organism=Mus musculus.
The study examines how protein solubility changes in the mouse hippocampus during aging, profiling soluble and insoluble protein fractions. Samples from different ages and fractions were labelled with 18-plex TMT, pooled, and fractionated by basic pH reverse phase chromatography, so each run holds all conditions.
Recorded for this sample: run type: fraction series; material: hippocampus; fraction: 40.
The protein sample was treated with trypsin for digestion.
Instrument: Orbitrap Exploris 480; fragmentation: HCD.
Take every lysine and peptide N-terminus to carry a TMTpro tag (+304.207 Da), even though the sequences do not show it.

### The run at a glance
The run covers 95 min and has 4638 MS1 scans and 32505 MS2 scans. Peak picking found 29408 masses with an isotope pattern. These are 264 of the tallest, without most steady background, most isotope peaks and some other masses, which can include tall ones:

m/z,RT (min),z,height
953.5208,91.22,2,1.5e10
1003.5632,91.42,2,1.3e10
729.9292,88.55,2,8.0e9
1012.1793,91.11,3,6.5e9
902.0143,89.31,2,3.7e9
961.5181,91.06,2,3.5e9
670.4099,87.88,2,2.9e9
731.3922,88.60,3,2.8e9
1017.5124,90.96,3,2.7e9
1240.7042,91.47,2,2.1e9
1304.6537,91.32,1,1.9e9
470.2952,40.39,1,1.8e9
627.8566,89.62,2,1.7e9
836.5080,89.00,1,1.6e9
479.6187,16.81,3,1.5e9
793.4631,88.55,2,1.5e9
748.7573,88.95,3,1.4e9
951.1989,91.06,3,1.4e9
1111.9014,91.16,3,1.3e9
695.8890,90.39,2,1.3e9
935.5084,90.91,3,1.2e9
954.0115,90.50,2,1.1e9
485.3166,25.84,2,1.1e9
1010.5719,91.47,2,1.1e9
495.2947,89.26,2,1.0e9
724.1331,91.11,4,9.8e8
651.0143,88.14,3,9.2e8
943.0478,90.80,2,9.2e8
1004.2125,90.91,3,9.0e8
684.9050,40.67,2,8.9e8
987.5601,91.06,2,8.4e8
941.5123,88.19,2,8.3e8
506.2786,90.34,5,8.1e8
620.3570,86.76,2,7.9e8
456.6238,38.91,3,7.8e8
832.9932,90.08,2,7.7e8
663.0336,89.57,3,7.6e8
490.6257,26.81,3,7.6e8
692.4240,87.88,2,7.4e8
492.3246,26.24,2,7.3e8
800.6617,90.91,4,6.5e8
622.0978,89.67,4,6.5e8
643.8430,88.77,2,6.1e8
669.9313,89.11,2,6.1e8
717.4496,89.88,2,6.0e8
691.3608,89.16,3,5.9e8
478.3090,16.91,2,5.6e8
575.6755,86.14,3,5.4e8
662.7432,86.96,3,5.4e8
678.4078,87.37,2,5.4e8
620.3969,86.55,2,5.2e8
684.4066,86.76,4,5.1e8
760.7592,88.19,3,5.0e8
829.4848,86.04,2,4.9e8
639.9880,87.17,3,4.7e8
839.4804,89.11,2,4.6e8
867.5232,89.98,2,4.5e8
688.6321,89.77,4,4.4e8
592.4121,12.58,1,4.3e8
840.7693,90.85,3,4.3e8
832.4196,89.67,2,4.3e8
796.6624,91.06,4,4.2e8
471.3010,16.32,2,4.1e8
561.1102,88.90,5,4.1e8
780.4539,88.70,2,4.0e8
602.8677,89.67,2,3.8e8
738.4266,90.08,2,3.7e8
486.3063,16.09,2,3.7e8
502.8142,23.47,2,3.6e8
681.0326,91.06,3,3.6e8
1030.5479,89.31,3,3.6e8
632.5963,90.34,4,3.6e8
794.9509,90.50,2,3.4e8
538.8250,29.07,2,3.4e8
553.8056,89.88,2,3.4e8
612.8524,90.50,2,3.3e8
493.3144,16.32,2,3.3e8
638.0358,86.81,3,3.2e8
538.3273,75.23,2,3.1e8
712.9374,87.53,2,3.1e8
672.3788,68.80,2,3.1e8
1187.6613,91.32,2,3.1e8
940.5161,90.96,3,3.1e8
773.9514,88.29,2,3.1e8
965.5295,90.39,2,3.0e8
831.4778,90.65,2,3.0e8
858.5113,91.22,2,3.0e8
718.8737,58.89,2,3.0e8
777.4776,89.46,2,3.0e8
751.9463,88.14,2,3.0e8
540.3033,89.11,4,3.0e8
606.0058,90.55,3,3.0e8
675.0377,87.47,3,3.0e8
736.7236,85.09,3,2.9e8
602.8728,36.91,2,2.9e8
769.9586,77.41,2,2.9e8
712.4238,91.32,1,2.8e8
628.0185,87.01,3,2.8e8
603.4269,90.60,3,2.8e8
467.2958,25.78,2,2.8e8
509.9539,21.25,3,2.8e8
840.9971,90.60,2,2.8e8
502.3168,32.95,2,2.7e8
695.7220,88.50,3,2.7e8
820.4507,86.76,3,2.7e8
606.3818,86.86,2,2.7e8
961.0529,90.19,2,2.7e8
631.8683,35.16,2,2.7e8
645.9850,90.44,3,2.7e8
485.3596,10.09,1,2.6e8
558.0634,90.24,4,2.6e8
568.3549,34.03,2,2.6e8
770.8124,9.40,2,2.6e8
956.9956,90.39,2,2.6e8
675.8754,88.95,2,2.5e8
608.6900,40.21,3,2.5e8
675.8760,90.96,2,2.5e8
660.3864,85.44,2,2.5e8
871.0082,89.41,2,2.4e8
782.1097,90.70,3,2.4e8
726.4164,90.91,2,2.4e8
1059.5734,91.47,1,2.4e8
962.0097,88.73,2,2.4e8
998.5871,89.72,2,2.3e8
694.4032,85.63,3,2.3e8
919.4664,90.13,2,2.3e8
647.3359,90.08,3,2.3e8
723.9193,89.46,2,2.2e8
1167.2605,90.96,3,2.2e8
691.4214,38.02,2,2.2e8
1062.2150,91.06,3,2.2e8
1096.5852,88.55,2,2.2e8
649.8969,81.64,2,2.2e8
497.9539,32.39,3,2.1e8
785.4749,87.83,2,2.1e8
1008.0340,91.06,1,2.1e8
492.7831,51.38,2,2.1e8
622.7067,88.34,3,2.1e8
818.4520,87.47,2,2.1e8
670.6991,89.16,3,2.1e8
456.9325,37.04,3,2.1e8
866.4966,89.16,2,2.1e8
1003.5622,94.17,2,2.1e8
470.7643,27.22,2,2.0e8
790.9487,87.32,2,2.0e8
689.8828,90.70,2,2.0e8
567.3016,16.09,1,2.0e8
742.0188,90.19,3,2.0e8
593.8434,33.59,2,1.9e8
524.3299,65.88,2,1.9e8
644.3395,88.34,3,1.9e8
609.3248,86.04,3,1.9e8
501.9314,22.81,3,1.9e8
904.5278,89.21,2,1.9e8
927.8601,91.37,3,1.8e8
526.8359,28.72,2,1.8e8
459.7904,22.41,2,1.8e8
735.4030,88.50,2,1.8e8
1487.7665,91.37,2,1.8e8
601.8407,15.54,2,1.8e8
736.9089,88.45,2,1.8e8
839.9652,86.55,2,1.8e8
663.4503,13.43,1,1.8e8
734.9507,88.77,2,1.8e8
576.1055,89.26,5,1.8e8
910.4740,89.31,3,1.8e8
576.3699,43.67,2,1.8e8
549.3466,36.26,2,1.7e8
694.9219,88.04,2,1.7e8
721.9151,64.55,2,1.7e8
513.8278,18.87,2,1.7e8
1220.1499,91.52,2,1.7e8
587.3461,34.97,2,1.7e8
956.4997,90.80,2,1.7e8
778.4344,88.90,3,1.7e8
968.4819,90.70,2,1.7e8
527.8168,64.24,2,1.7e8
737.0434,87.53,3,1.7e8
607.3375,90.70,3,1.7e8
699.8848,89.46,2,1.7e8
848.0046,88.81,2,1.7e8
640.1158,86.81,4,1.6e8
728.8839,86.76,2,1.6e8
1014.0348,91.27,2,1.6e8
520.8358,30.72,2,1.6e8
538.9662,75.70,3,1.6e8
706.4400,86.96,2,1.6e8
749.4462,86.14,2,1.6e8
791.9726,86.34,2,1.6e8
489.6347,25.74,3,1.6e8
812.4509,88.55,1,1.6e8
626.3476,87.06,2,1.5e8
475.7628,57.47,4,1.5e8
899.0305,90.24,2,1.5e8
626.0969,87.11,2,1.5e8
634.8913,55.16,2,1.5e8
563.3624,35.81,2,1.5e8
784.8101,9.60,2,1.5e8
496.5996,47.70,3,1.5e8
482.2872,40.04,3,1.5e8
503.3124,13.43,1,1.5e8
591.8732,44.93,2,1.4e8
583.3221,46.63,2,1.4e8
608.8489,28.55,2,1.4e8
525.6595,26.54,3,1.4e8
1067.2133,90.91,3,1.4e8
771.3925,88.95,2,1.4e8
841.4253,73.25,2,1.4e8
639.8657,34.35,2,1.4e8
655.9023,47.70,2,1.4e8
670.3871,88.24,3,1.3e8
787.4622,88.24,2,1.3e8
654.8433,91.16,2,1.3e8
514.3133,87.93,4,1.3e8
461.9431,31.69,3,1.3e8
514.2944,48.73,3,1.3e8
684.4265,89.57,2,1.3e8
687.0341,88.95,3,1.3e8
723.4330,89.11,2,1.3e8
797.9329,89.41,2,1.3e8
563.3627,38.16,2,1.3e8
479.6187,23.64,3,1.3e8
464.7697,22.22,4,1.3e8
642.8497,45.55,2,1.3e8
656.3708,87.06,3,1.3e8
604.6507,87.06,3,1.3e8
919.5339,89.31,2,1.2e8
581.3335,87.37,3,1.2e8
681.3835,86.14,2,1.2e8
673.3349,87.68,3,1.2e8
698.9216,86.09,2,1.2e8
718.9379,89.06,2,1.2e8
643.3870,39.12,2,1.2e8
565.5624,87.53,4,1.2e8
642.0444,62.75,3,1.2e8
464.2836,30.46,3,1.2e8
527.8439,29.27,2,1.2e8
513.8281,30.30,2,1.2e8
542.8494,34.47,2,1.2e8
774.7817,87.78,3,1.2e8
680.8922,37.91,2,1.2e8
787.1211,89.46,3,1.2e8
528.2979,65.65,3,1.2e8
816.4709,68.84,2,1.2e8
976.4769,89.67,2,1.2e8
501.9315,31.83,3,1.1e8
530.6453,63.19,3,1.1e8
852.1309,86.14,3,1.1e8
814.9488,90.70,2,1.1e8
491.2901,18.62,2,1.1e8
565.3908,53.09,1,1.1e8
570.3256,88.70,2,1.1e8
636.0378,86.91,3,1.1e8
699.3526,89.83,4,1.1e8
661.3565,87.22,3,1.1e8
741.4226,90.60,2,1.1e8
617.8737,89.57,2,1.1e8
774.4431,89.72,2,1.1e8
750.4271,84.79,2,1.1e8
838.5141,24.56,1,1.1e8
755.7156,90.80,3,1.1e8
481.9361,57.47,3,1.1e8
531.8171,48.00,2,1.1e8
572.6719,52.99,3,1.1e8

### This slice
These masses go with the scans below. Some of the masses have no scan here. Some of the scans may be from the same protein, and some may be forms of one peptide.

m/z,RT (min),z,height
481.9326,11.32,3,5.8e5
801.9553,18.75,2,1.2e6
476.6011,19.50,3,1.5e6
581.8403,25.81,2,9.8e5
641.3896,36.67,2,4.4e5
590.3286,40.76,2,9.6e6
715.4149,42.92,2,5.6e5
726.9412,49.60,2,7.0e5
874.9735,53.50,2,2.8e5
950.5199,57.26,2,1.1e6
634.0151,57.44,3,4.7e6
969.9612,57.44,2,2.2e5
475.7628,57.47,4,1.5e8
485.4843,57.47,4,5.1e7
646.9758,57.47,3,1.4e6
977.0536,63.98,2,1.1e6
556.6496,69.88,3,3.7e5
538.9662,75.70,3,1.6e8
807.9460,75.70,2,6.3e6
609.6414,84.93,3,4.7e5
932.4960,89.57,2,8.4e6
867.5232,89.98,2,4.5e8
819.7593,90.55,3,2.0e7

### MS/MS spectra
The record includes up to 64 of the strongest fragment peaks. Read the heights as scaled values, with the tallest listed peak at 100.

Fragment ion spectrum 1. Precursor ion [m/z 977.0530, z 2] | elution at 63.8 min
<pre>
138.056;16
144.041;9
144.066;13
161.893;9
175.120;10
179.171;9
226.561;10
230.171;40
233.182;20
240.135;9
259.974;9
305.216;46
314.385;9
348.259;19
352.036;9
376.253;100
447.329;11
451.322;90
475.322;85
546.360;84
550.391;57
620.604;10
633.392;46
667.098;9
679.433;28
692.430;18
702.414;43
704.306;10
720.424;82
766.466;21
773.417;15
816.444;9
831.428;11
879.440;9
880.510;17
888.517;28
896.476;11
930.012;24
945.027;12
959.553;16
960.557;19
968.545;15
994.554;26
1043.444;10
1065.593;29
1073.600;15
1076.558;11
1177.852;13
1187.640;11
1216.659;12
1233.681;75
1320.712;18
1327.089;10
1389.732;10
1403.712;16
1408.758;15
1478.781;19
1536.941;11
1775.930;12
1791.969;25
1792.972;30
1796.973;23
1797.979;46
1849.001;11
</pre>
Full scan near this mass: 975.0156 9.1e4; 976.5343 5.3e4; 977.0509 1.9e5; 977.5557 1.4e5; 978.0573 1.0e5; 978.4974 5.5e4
Proposed peptide: AVASSPAANNSEVK (prob. 0.99)
Matched peaks: internal PAA 240.135, tag ion 305.216, a(1) 348.259, b(1) 376.253, a(2) 447.329, y(1) 451.322, b(2) 475.322, b(3) 546.360, y(2) 550.391, b(4) 633.392, y(3) 679.433, a(5) 692.430, b(5)-H2O 702.414, b(5) 720.424, y(4) 766.466, y(5) 880.510, b(7) 888.517, b(8) 959.553, b(8) iso1 960.557, parent-NH3^2 968.545, y(6) 994.554, y(7) 1065.593, b(9) 1073.600, b(10) 1187.640, y(9)-NH3 1216.659, y(9) 1233.681, y(10) 1320.712, y(11)-H2O 1389.732, b(12) 1403.712, y(12) 1478.781

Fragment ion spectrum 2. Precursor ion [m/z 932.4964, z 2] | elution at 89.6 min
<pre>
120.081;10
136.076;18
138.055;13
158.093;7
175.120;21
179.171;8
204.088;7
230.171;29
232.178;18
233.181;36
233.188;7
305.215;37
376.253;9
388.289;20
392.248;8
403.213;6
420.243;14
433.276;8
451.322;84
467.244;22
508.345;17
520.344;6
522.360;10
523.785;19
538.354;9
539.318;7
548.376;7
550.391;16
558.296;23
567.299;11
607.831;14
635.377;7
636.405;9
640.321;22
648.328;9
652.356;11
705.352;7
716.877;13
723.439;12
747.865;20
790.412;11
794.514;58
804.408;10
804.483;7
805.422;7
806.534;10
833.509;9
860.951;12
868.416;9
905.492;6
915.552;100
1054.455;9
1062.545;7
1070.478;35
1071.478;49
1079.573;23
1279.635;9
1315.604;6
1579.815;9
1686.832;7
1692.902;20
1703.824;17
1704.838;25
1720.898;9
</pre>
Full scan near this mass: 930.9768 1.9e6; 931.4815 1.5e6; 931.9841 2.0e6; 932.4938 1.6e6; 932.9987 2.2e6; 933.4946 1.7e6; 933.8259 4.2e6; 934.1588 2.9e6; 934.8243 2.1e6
Proposed peptide: DNNGYSDPFVK (prob. 0.99)
Matched peaks: imm(F) 120.081, imm(Y) 136.076, tag ion 305.215, a(1) 392.248, b(1) 420.243, y(1) 451.322, y(2) 550.391, b(3) 648.328, b(4) 705.352, y(4) 794.514, b(5) 868.416, b(7) 1070.478

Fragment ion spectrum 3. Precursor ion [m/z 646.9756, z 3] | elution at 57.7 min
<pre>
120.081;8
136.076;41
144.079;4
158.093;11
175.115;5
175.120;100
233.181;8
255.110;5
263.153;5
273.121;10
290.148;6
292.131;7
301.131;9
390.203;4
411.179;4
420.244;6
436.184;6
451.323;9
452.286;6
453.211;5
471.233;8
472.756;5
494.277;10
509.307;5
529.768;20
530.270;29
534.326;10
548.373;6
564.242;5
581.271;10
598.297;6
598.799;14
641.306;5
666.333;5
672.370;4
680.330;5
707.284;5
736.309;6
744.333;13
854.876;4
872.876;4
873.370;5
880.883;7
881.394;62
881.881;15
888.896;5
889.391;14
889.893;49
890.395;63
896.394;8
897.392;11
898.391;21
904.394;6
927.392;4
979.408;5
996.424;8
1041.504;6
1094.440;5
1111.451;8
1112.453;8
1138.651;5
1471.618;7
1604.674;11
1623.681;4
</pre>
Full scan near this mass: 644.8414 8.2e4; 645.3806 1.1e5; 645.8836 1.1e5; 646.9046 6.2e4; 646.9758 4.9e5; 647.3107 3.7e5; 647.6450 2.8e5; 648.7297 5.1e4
Proposed peptide: FGYRDDHYQYDR (prob. 0.99)
Matched peaks: imm(F) 120.081, imm(Y) 136.076, y(1)-NH3 158.093, y(1) 175.120, y(2)-NH3 273.121, y(2) 290.148, internal YQ 292.131, internal HY 301.131, y(3)-NH3 436.184, b(1) 452.286, y(3) 453.211, b(2) 509.307, b(6)^2 529.768, y(4)-NH3 564.242, y(4) 581.271, b(7)^2 598.297, parent-NH3^3 641.306, b(3) 672.370, y(5) 744.333, y(6) 881.394, y(7) 996.424, b(6)-NH3 1041.504, y(8) 1111.451, y(8) iso1 1112.453

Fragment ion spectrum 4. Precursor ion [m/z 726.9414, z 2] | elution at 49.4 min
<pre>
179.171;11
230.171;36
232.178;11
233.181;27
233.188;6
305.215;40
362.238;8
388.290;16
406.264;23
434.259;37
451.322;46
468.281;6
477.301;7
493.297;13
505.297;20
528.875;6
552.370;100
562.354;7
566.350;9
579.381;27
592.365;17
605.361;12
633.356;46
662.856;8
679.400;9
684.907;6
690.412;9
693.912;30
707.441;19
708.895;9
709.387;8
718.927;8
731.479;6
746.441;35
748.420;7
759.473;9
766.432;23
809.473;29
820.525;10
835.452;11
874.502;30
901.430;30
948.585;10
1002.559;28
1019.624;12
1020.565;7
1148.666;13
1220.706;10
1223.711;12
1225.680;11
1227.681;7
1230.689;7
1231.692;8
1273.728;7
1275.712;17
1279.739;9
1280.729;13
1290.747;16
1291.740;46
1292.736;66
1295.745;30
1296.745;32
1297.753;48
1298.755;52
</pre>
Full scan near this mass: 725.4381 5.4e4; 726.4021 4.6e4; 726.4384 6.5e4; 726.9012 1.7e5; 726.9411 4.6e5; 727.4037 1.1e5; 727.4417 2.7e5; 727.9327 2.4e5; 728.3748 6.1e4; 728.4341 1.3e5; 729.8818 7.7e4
Proposed peptide: EAQLQQK (prob. 0.99)
Matched peaks: tag ion 305.215, a(1) 406.264, b(1) 434.259, y(1) 451.322, a(2) 477.301, b(2) 505.297, y(2)-NH3 562.354, y(2) 579.381, a(3) 605.361, b(3) 633.356, y(3)-NH3 690.412, y(3) 707.441, b(4) 746.441, y(4) 820.525, b(5) 874.502, y(5) 948.585, b(6) 1002.559, y(6) 1019.624

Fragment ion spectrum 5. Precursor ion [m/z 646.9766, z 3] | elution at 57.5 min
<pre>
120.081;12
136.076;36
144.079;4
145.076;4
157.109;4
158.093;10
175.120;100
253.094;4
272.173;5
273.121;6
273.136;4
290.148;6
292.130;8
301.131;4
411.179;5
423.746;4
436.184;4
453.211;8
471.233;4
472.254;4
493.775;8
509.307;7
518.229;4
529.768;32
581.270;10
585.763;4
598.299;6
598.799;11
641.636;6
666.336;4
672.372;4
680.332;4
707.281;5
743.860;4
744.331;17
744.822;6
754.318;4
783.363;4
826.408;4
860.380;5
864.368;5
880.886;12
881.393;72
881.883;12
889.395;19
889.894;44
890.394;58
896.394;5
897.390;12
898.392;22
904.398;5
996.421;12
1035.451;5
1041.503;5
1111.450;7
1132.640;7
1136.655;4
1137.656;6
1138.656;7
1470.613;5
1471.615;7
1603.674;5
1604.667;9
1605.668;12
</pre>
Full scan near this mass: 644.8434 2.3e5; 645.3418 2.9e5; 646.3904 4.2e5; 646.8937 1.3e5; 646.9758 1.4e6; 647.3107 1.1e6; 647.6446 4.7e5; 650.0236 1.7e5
The same precursor as scan 3 and at about the same time. Shared peaks include scan 3's y(1), y(2), y(3), y(4), y(5), y(6), y(7) and y(8).
Proposed peptide: FGYRDDHYQYDR (prob. 0.99)
Matched peaks: imm(F) 120.081, imm(Y) 136.076, y(1)-H2O 157.109, y(1)-NH3 158.093, y(1) 175.120, internal DH 253.094, y(2)-NH3 273.121, internal HY-CO 273.136, y(2) 290.148, internal YQ 292.130, internal HY 301.131, y(3)-NH3 436.184, y(3) 453.211, b(5)^2 472.254, b(2) 509.307, b(6)^2 529.768, y(4) 581.270, b(7)^2 598.299, b(3) 672.372, b(9)^2 743.860, y(5) 744.331, y(6)-NH3 864.368, y(6) 881.393, y(7) 996.421, b(6)-NH3 1041.503, y(8) 1111.450, y(11)-NH3 1470.613, y(11)-NH3 iso1 1471.615

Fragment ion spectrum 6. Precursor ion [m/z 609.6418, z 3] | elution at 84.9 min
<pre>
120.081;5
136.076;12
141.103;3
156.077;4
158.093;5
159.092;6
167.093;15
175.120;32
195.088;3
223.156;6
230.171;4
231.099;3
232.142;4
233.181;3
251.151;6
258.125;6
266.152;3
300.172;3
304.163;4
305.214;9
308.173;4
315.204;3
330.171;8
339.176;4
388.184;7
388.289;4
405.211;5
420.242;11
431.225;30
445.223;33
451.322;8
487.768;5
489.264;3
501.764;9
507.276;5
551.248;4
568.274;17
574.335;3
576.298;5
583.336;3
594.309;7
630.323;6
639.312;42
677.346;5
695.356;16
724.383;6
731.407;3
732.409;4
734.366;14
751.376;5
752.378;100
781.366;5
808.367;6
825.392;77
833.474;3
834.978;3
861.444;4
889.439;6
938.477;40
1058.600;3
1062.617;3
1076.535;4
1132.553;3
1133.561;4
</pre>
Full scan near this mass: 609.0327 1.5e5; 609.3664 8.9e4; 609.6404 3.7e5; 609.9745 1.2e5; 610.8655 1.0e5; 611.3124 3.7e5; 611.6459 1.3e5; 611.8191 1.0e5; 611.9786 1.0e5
Proposed peptide: DSSTGHLWAYTER (prob. 0.99)
Matched peaks: imm(Y) 136.076, y(1)-NH3 158.093, imm(W) 159.092, internal GH-CO 167.093, y(1) 175.120, internal GH 195.088, internal HL-CO 223.156, internal TE 231.099, internal HL 251.151, internal WA 258.125, internal LW 300.172, y(2) 304.163, tag ion 305.214, internal GHL 308.173, y(3)-NH3 388.184, y(3) 405.211, b(1) 420.242, b(6)^2 445.223, b(2)-H2O 489.264, b(7)^2 501.764, b(2) 507.276, y(4)-NH3 551.248, y(4) 568.274, b(3)-H2O 576.298, b(3) 594.309, b(9)^2 630.323, y(5) 639.312, b(4)-H2O 677.346, b(4) 695.356, a(5) 724.383, b(5)-H2O 734.366, b(5) 752.378, y(6)-NH3 808.367, y(6) 825.392, a(6) 861.444, b(6) 889.439, y(7) 938.477, y(9) 1132.553, y(9) iso1 1133.561

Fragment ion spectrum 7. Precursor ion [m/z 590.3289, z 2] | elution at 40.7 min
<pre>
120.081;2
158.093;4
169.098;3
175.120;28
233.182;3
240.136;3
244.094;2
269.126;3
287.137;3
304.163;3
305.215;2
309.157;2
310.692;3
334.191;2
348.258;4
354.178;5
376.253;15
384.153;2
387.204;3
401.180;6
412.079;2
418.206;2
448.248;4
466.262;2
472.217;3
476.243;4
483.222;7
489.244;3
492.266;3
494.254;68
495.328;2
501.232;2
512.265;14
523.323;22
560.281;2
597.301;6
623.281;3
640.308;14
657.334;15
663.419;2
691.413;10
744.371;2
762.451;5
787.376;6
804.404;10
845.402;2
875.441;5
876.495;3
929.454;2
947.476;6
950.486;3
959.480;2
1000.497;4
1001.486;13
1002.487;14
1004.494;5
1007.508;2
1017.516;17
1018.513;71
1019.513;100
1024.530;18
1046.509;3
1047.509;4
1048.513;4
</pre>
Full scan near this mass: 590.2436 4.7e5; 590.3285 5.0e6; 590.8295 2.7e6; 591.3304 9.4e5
Proposed peptide: AFPAANER (prob. 0.99)
Matched peaks: imm(F) 120.081, y(1)-NH3 158.093, y(1) 175.120, internal PAA 240.136, y(2)-NH3 287.137, y(2) 304.163, tag ion 305.215, a(1) 348.258, internal PAAN 354.178, b(1) 376.253, internal FPAA 387.204, y(3)-NH3 401.180, y(3) 418.206, y(4)-NH3 472.217, internal PAANE 483.222, y(4) 489.244, a(2) 495.328, b(2) 523.323, y(5) 560.281, y(6)-NH3 640.308, y(6) 657.334, a(4) 663.419, b(4) 691.413, b(5) 762.451, y(7)-NH3 787.376, y(7) 804.404, b(6) 876.495

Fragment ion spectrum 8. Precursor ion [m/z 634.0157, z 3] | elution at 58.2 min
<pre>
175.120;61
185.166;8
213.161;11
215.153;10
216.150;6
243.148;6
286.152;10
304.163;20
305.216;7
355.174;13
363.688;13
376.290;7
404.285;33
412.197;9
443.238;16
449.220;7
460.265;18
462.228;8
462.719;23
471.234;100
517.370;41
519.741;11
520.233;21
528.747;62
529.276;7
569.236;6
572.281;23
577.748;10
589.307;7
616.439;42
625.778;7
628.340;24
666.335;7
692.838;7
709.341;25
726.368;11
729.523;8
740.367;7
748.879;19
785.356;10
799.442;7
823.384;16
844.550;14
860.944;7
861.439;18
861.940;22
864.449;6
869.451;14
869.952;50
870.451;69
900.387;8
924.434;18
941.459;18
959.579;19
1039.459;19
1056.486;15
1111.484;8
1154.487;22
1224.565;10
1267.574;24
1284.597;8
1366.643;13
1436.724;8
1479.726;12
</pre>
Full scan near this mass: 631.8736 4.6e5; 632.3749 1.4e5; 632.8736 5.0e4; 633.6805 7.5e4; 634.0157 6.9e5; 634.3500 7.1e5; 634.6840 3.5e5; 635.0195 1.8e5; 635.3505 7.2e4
Proposed peptide: VLVLDDTNHERER (prob. 0.99)
Matched peaks: y(1) 175.120, internal LV-CO 185.166, internal LV 213.161, y(2)-H2O 286.152, y(2) 304.163, tag ion 305.216, y(5)-NH3^2 355.174, y(5)^2 363.688, a(1) 376.290, b(1) 404.285, y(6)-NH3^2 412.197, y(3)-NH3 443.238, y(3) 460.265, y(7)-H2O^2 462.228, y(7)-NH3^2 462.719, y(7)^2 471.234, b(2) 517.370, y(8)-H2O^2 519.741, y(8)-NH3^2 520.233, y(8)^2 528.747, y(4)-NH3 572.281, y(9)-NH3^2 577.748, y(4) 589.307, b(3) 616.439, parent-NH3^3 628.340, y(5)-NH3 709.341, y(5) 726.368, b(4) 729.523, y(12)-NH3^2 740.367, y(12)^2 748.879, y(6)-NH3 823.384, b(5) 844.550, y(7)-NH3 924.434, y(7) 941.459, b(6) 959.579, y(8)-NH3 1039.459, y(8) 1056.486, y(9)-NH3 1154.487, y(10)-NH3 1267.574, y(10) 1284.597, y(11)-NH3 1366.643, y(12)-NH3 1479.726

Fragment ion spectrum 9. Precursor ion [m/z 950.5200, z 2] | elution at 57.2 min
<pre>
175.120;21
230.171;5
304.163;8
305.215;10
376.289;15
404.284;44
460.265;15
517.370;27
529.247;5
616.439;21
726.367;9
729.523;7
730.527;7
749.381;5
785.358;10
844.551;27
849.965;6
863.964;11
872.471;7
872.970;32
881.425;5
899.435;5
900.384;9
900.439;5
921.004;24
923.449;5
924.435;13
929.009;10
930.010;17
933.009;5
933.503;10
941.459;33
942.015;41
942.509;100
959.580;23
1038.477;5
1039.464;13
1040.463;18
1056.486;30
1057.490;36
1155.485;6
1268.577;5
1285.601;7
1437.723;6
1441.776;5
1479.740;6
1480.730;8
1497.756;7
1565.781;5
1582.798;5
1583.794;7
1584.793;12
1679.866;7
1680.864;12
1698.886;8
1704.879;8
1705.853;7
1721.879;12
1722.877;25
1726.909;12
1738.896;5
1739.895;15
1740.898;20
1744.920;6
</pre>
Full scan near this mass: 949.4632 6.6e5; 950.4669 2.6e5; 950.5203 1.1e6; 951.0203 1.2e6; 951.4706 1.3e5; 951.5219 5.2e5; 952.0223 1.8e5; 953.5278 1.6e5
The same neutral mass as scan 8, in a different charge state. Shared peaks include scan 8's b(5), b(6), y(1), y(2), y(3), y(5), y(7) and y(8).
Proposed peptide: VLVLDDTNHERER (prob. 0.99)
Matched peaks: y(1) 175.120, y(2) 304.163, tag ion 305.215, a(1) 376.289, b(1) 404.284, y(3) 460.265, b(2) 517.370, b(3) 616.439, y(5) 726.367, b(4) 729.523, b(5) 844.551, y(7)-H2O 923.449, y(7)-NH3 924.435, y(7) 941.459, b(6) 959.580, y(8)-H2O 1038.477, y(8)-NH3 1039.464, y(8) 1056.486, y(8) iso1 1057.490

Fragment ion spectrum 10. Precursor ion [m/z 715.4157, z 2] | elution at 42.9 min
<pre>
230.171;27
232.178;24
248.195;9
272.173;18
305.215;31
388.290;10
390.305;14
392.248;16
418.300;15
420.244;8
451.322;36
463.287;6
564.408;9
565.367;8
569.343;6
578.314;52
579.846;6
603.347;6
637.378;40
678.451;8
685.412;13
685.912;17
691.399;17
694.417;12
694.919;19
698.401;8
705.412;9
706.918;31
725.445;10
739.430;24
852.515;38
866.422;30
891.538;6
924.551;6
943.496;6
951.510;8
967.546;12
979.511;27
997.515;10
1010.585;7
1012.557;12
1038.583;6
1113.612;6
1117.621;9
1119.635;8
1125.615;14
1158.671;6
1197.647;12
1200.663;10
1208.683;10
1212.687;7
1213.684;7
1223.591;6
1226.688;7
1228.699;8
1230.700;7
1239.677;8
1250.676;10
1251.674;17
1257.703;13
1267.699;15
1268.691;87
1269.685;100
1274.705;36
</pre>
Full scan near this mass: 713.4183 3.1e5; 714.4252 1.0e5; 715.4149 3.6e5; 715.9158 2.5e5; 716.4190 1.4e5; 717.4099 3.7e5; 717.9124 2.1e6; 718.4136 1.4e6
Proposed peptide: SADSSNLK (prob. 0.85) / SADINSSK (prob. 0.15)
Matched peaks for the first candidate: tag ion 305.215, b(1) 392.248, y(1) 451.322, b(2) 463.287, y(2) 564.408, b(3) 578.314, y(3) 678.451, y(5) 852.515, b(6) 866.422, a(7) 951.510, y(6) 967.546, b(7) 979.511, y(7) 1038.583

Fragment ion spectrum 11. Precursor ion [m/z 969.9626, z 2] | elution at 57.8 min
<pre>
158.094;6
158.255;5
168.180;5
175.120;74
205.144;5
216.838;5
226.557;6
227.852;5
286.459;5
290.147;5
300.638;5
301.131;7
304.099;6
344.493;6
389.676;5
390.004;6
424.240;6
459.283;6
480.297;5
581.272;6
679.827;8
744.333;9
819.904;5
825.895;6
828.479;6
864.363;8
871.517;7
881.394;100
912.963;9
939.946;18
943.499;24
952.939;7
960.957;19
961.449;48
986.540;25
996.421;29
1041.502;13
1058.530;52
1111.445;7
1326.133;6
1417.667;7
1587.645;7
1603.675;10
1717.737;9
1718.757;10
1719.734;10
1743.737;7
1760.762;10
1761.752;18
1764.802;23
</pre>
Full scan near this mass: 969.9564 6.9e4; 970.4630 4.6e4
The same neutral mass as scan 5, at another charge and at about the same time. Recurring here: scan 5's y(1), y(2), y(4), y(5), y(6), y(7) and y(8).
Proposed peptide: FGYRDDHYQYDR (prob. 0.99)
Matched peaks: y(1)-NH3 158.094, y(1) 175.120, y(2) 290.147, internal HY 301.131, y(4) 581.272, b(8)^2 679.827, y(5) 744.333, b(4) 828.479, y(6)-NH3 864.363, y(6) 881.394, b(5) 943.499, parent-H2O^2 960.957, parent-NH3^2 961.449, y(7) 996.421, b(6)-NH3 1041.502, b(6) 1058.530, y(8) 1111.445, b(11) 1764.802

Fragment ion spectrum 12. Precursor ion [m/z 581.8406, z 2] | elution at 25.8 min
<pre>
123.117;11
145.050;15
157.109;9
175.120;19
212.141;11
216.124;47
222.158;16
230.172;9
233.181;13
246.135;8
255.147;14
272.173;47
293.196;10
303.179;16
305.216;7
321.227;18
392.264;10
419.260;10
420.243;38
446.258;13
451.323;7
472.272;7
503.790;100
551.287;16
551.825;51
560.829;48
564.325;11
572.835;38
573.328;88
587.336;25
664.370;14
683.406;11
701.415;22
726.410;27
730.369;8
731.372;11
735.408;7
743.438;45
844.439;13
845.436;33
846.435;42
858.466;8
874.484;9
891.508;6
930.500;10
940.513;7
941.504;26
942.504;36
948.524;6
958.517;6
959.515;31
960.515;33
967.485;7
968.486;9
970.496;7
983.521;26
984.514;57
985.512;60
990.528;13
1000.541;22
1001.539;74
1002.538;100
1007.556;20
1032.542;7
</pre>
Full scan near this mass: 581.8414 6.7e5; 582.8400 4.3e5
Proposed peptide: DMIARPR (prob. 0.98)
Matched peaks: y(1)-H2O 157.109, y(1) 175.120, y(2)-NH3 255.147, y(2) 272.173, tag ion 305.216, b(1) 420.243, b(5)^2 446.258, internal MIAR 472.272, b(2) 551.287, parent-H2O^2 572.835, parent-NH3^2 573.328, b(3) 664.370, y(6)-NH3 726.410, b(4) 735.408, y(6) 743.438, b(5)-NH3 874.484, b(5) 891.508

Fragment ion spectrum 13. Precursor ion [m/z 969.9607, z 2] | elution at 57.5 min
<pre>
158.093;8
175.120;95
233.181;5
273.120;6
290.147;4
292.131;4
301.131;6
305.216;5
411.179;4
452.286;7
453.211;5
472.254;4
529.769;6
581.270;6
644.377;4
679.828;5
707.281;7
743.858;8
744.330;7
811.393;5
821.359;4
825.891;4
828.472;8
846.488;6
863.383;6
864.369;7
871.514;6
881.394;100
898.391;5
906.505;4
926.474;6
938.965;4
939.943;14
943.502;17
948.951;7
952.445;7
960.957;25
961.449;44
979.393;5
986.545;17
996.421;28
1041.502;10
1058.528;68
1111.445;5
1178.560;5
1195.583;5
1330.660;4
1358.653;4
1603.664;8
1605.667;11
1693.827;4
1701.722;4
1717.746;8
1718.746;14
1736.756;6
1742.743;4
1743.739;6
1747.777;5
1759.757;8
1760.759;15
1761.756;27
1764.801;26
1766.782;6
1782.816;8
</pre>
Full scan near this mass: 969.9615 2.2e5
The same neutral mass as scan 5, in a different charge state and at about the same time. The peaks in common include that scan's y(1), y(2), y(3), y(4), y(5), y(6), y(7) and y(8).
Proposed peptide: FGYRDDHYQYDR (prob. 0.99)
Matched peaks: y(1)-NH3 158.093, y(1) 175.120, y(2)-NH3 273.120, y(2) 290.147, internal YQ 292.131, internal HY 301.131, tag ion 305.216, b(1) 452.286, y(3) 453.211, b(6)^2 529.769, y(4) 581.270, a(3) 644.377, b(8)^2 679.828, b(9)^2 743.858, y(5) 744.330, b(4) 828.472, y(6)-H2O 863.383, y(6)-NH3 864.369, y(6) 881.394, b(5)-NH3 926.474, b(5) 943.502, parent-H2O^2 960.957, parent-NH3^2 961.449, y(7)-NH3 979.393, y(7) 996.421, b(6)-NH3 1041.502, b(6) 1058.528, y(8) 1111.445, b(7)-NH3 1178.560, b(7) 1195.583, a(8) 1330.660, b(8) 1358.653, b(11)-NH3 1747.777, b(11) 1764.801

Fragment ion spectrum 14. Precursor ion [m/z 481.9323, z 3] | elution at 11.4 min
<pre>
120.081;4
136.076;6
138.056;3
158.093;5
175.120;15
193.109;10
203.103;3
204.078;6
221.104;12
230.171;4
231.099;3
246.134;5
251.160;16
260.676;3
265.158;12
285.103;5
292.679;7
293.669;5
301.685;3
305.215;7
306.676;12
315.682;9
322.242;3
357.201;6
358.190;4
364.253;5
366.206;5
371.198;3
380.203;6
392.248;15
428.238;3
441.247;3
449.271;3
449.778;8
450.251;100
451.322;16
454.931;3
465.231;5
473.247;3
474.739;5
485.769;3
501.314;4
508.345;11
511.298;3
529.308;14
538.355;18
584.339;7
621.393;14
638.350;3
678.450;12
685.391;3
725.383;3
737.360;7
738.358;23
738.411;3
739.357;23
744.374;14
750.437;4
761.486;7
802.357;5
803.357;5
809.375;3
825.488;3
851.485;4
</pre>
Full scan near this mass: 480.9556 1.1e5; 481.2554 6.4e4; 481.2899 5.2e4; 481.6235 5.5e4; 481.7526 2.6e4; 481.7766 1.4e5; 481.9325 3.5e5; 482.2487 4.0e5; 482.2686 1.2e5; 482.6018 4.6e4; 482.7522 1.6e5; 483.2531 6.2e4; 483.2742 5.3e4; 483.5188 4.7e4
Proposed peptide: SHTEM[Oxidation]SK (prob. 0.99)
Matched peaks: y(2)-H2O^2 260.676, b(2)^2 265.158, tag ion 305.215, b(3)-H2O^2 306.676, b(3)^2 315.682, a(1) 364.253, b(4)-H2O^2 371.198, b(4)^2 380.203, b(1) 392.248, y(1) 451.322, a(2) 501.314, b(2)-H2O 511.298, b(2) 529.308, y(2) 538.355, y(3)-CH4SO 621.393, y(3) 685.391, y(4)-CH4SO 750.437, y(5)-CH4SO 851.485

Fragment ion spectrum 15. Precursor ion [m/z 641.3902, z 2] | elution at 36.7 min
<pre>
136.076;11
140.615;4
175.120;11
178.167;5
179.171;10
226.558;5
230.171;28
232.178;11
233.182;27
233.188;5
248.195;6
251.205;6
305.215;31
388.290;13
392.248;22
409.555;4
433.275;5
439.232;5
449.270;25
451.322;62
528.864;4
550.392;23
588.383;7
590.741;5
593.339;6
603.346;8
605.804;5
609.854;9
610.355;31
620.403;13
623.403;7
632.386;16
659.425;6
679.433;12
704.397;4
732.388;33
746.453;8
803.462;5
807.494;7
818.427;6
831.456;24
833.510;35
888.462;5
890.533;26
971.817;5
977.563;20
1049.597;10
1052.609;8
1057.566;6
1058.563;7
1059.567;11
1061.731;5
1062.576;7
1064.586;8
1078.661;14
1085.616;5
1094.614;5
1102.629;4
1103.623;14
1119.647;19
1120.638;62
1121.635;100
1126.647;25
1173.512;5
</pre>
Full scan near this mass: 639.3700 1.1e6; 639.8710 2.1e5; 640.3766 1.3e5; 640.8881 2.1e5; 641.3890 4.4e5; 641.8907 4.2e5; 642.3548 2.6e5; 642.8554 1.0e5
Proposed peptide: SGPGEVK (prob. 0.90)
Matched peaks: tag ion 305.215, b(1) 392.248, b(2) 449.270, y(1) 451.322, y(2) 550.392, b(4) 603.346, parent-H2O^2 632.386, y(3) 679.433, a(5) 704.397, b(5) 732.388, a(6) 803.462, b(6) 831.456, y(5) 833.510, y(6) 890.533

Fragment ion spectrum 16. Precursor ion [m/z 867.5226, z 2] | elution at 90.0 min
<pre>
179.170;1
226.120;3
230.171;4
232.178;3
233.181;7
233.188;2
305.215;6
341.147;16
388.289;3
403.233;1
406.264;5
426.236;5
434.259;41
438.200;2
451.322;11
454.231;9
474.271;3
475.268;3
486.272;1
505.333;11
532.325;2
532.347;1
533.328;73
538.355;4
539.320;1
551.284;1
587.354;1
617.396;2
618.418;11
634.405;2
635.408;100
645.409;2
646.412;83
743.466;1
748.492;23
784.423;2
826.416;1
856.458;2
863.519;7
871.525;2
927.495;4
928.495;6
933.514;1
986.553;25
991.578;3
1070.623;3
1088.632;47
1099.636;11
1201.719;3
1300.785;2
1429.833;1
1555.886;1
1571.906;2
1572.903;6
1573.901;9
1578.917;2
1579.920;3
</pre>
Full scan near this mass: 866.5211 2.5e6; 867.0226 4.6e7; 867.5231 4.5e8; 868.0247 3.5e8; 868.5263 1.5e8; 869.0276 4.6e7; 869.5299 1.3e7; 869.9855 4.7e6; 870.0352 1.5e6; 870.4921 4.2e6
Proposed peptide: EVIPQDIPSK (prob. 0.99)
Matched peaks: internal PQ 226.120, tag ion 305.215, internal PQD 341.147, a(1) 406.264, b(1) 434.259, y(1) 451.322, internal IPQD 454.231, a(2) 505.333, b(2) 533.328, y(2) 538.355, internal PQDIP 551.284, y(3)-H2O 617.396, a(3) 618.418, y(3) 635.408, b(3) 646.412, b(4) 743.466, y(4) 748.492, y(5) 863.519, b(5) 871.525, b(6) 986.553, y(6) 991.578, y(7)-H2O 1070.623, y(7) 1088.632, b(7) 1099.636, y(8) 1201.719, y(9) 1300.785

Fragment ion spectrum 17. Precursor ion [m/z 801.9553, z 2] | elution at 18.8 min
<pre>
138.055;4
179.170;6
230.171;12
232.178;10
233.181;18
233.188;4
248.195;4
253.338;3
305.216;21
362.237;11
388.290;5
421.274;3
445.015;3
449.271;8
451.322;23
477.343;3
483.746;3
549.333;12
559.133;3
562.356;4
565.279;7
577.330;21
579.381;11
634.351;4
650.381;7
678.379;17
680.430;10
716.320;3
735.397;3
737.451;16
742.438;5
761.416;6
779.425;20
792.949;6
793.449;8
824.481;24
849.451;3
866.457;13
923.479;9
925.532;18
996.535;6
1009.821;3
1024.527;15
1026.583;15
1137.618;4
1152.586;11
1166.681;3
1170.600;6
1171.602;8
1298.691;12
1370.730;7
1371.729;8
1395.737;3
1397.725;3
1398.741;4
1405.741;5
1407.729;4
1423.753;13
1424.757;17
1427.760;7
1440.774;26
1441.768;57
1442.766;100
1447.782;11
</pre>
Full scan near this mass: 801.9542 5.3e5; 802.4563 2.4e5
Proposed peptide: GSQTTSGTQK (prob. 0.99)
Matched peaks: tag ion 305.216, b(1) 362.237, a(2) 421.274, b(2) 449.271, y(1) 451.322, a(3) 549.333, y(2)-NH3 562.356, b(3) 577.330, y(2) 579.381, a(4) 650.381, b(4) 678.379, y(3) 680.430, y(4) 737.451, b(5)-H2O 761.416, b(5) 779.425, parent-H2O^2 792.949, parent-NH3^2 793.449, y(5) 824.481, b(6) 866.457, b(7) 923.479, y(6) 925.532, a(8) 996.535, b(8) 1024.527, y(7) 1026.583, y(8)-NH3 1137.618, b(9) 1152.586

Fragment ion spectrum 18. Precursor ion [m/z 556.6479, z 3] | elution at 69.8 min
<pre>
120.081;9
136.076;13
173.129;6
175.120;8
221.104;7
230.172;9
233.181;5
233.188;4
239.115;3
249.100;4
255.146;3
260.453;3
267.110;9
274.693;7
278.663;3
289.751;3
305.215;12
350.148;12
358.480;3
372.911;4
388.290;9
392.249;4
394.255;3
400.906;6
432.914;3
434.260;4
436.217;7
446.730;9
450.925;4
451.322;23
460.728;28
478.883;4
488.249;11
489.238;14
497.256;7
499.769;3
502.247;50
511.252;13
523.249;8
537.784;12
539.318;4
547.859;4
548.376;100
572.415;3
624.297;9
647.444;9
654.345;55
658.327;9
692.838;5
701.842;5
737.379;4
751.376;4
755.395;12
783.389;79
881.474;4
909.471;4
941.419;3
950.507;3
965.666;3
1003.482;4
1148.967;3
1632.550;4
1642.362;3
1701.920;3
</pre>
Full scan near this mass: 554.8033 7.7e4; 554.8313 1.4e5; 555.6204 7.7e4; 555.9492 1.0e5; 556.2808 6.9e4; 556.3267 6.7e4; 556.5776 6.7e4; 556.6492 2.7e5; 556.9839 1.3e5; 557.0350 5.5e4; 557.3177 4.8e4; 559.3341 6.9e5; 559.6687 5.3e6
Proposed peptide: SFDEHTVPK (prob. 0.99)
Matched peaks: imm(F) 120.081, internal HT-H2O 221.104, internal HT 239.115, internal EH-H2O 249.100, internal EH 267.110, y(2)^2 274.693, tag ion 305.215, b(1) 392.249, y(1) 451.322, b(5)^2 460.728, b(6)-H2O^2 502.247, b(6)^2 511.252, b(2) 539.318, y(2) 548.376, y(3) 647.444, b(3) 654.345, a(4) 755.395, b(4) 783.389, b(6)-H2O 1003.482

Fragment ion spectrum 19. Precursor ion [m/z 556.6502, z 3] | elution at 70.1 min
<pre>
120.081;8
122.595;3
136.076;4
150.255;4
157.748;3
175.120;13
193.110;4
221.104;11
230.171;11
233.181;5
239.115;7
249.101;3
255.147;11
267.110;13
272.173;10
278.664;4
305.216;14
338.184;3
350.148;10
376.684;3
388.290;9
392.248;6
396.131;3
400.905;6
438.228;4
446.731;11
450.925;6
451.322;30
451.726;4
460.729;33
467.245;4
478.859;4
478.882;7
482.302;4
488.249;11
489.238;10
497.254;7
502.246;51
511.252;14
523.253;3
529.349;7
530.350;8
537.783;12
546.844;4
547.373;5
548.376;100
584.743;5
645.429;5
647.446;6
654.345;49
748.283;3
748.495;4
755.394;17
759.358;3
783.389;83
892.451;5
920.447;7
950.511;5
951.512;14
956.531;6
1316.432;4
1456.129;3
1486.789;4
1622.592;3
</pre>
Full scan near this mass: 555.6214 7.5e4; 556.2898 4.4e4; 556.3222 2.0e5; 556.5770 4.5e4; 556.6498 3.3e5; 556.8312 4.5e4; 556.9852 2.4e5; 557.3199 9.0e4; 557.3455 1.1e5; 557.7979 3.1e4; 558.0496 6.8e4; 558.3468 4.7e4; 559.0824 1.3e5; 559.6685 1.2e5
Same precursor as scan 18 and at about the same time. Shared peaks include that scan's b(1), b(3), b(4), b(5)^2, b(6)^2, y(1), y(2) and y(3).
Proposed peptide: SFDEHTVPK (prob. 0.99)
Matched peaks: imm(F) 120.081, internal HT-H2O 221.104, internal HT 239.115, internal EH-H2O 249.101, internal EH 267.110, tag ion 305.216, internal HTV 338.184, b(1) 392.248, y(1) 451.322, b(5)-H2O^2 451.726, b(5)^2 460.729, b(6)-H2O^2 502.246, b(6)^2 511.252, y(2) 548.376, y(3) 647.446, b(3) 654.345, y(4) 748.495, a(4) 755.394, b(4) 783.389, a(5) 892.451, b(5) 920.447

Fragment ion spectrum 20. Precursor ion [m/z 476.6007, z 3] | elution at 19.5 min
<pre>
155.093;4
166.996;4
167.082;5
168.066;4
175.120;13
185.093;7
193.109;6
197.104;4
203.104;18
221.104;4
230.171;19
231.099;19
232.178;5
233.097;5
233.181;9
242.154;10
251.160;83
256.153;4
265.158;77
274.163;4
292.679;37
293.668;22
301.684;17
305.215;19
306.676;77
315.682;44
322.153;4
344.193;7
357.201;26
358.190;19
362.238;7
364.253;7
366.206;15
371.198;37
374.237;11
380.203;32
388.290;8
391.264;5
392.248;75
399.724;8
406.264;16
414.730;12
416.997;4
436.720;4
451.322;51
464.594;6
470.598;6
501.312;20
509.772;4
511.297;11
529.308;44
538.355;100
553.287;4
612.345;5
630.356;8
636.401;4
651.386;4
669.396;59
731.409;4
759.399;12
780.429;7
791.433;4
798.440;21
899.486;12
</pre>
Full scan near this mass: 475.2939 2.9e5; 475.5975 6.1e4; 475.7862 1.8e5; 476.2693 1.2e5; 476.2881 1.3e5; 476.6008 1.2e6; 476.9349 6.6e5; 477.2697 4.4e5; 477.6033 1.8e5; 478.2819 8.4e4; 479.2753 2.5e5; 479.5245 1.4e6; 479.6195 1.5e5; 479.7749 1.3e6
Relative to scan 14, this peptide measures about 15.99 Da lighter. Recurring here: that scan's b(1), b(2), b(2)^2, b(3)^2, b(4)^2, y(1) and y(2). Shifted by that mass: that scan's y(3) to 669.396.
Proposed peptide: SHTEMSK (prob. 0.99)
Matched peaks: internal TE-CO 203.104, internal TE 231.099, b(2)-H2O^2 256.153, b(2)^2 265.158, tag ion 305.215, b(3)-H2O^2 306.676, b(3)^2 315.682, a(1) 364.253, b(4)-H2O^2 371.198, b(4)^2 380.203, b(1) 392.248, y(4)^2 399.724, b(5)-H2O^2 436.720, y(1) 451.322, parent-H2O^3 470.598, a(2) 501.312, y(6)-H2O^2 509.772, b(2)-H2O 511.297, b(2) 529.308, y(2) 538.355, b(3)-H2O 612.345, b(3) 630.356, y(3)-H2O 651.386, y(3) 669.396, a(4) 731.409, b(4) 759.399, y(4)-H2O 780.429, y(4) 798.440, y(5) 899.486

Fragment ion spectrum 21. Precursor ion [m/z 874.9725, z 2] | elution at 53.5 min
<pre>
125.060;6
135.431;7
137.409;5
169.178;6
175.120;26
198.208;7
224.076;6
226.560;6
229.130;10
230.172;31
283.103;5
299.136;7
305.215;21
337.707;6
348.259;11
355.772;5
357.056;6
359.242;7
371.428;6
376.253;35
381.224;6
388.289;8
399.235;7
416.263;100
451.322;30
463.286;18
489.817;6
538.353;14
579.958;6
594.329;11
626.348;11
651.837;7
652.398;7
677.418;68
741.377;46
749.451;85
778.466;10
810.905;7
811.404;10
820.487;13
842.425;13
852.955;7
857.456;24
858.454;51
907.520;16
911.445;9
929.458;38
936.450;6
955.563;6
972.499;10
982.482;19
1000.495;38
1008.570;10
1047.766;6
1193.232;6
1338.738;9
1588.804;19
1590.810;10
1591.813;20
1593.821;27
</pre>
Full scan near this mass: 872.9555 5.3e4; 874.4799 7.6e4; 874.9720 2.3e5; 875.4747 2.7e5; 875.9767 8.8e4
Proposed peptide: ASYDTSAPNSK (prob. 0.99)
Matched peaks: internal PNS 299.136, tag ion 305.215, a(1) 348.259, b(1) 376.253, y(1) 451.322, b(2) 463.286, y(2) 538.353, b(3) 626.348, y(3) 652.398, b(4) 741.377, y(4) 749.451, y(5) 820.487, b(5) 842.425, y(6) 907.520, b(6)-H2O 911.445, b(6) 929.458, a(7) 972.499, b(7)-H2O 982.482, b(7) 1000.495, y(7) 1008.570

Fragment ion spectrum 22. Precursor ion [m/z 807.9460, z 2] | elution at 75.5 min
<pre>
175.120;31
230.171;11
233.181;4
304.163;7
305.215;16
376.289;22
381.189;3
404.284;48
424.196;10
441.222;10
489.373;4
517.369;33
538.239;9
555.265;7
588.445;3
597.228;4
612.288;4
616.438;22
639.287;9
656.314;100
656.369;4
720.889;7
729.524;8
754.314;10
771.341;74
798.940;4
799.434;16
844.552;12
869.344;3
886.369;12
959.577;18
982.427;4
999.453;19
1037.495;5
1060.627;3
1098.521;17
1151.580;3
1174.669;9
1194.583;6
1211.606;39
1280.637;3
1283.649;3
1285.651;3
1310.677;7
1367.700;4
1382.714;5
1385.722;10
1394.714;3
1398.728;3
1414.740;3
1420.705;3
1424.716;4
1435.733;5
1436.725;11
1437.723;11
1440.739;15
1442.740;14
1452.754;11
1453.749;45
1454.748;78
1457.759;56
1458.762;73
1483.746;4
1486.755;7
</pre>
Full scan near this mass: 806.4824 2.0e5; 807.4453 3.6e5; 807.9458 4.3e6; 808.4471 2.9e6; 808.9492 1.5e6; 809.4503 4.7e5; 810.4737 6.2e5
Against scan 8, the neutral mass is about 285.15 Da lighter. The peaks in common include scan 8's b(1), b(2), b(3), b(4), b(5), b(6), y(1) and y(2). Shifted by that mass: scan 8's y(5) to 441.222 (y(3) here), y(7) to 656.314 (y(5) here), y(8) to 771.341 (y(6) here), y(10) to 999.453 (y(8) here).
Proposed peptide: VLVLDDTNHER (prob. 0.99)
Matched peaks: y(1) 175.120, y(2) 304.163, tag ion 305.215, a(1) 376.289, b(1) 404.284, y(3)-NH3 424.196, y(3) 441.222, a(2) 489.373, b(2) 517.369, y(4)-NH3 538.239, y(4) 555.265, a(3) 588.445, b(3) 616.438, y(5)-NH3 639.287, y(5) 656.314, b(9)^2 656.369, b(10)^2 720.889, b(4) 729.524, y(6)-NH3 754.314, y(6) 771.341, parent-H2O^2 798.940, parent-NH3^2 799.434, b(5) 844.552, y(7)-NH3 869.344, y(7) 886.369, b(6) 959.577, y(8)-NH3 982.427, y(8) 999.453, b(7) 1060.627, y(9) 1098.521, b(8) 1174.669, y(10)-NH3 1194.583, y(10) 1211.606

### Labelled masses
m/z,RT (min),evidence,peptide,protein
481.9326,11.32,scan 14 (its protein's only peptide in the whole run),SHTEM[Oxidation]SK,Rock1 (rests on one peptide)
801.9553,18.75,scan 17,GSQTTSGTQK,Pclo
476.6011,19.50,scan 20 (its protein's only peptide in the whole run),SHTEMSK,Rock1 (rests on one peptide)
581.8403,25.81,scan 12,DMIARPR,Syt7
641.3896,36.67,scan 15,SGPGEVK,Syt7
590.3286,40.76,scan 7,AFPAANER,Pclo
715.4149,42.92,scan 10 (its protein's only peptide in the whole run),SADSSNLK,Zfx (or a close relative) (rests on one peptide)
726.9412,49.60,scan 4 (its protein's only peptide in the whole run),EAQLQQK,Mrpl55 (rests on one peptide)
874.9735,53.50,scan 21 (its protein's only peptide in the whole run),ASYDTSAPNSK,Mettl14 (rests on one peptide)
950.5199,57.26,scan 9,VLVLDDTNHERER,Cnp
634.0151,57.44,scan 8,VLVLDDTNHERER,Cnp
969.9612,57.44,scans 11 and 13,FGYRDDHYQYDR,Pclo
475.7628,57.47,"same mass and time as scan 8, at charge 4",VLVLDDTNHERER,Cnp
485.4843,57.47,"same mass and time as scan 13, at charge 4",FGYRDDHYQYDR,Pclo
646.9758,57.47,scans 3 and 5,FGYRDDHYQYDR,Pclo
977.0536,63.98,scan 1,AVASSPAANNSEVK,Camsap3
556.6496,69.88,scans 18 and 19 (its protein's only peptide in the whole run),SFDEHTVPK,Svil (rests on one peptide)
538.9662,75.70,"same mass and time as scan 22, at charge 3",VLVLDDTNHER,Cnp
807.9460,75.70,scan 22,VLVLDDTNHER,Cnp
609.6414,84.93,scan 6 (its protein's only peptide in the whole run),DSSTGHLWAYTER,Vps18 (rests on one peptide)
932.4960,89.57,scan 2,DNNGYSDPFVK,Pclo
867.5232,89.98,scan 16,EVIPQDIPSK,Pclo
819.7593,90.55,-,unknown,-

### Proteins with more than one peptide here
- Scans 2, 3, 5, 7, 11, 13, 16 and 17: 5 peptides of Protein piccolo (Pclo, Q9QYX7). These scans cover residues 225-234, 1865-1872, 2896-2907, 3637-3646 and 4651-4661 of its 5068 residues.
- Scans 8, 9 and 22: 2 peptides of 2',3'-cyclic-nucleotide 3'-phosphodiesterase (Cnp, P16330). These scans cover residues 117-129 of its 420 residues.
- Scans 12 and 15: 2 peptides of Synaptotagmin-7 (Syt7, Q9R0N7). These scans cover residues 376-382 and 386-392 of its 403 residues.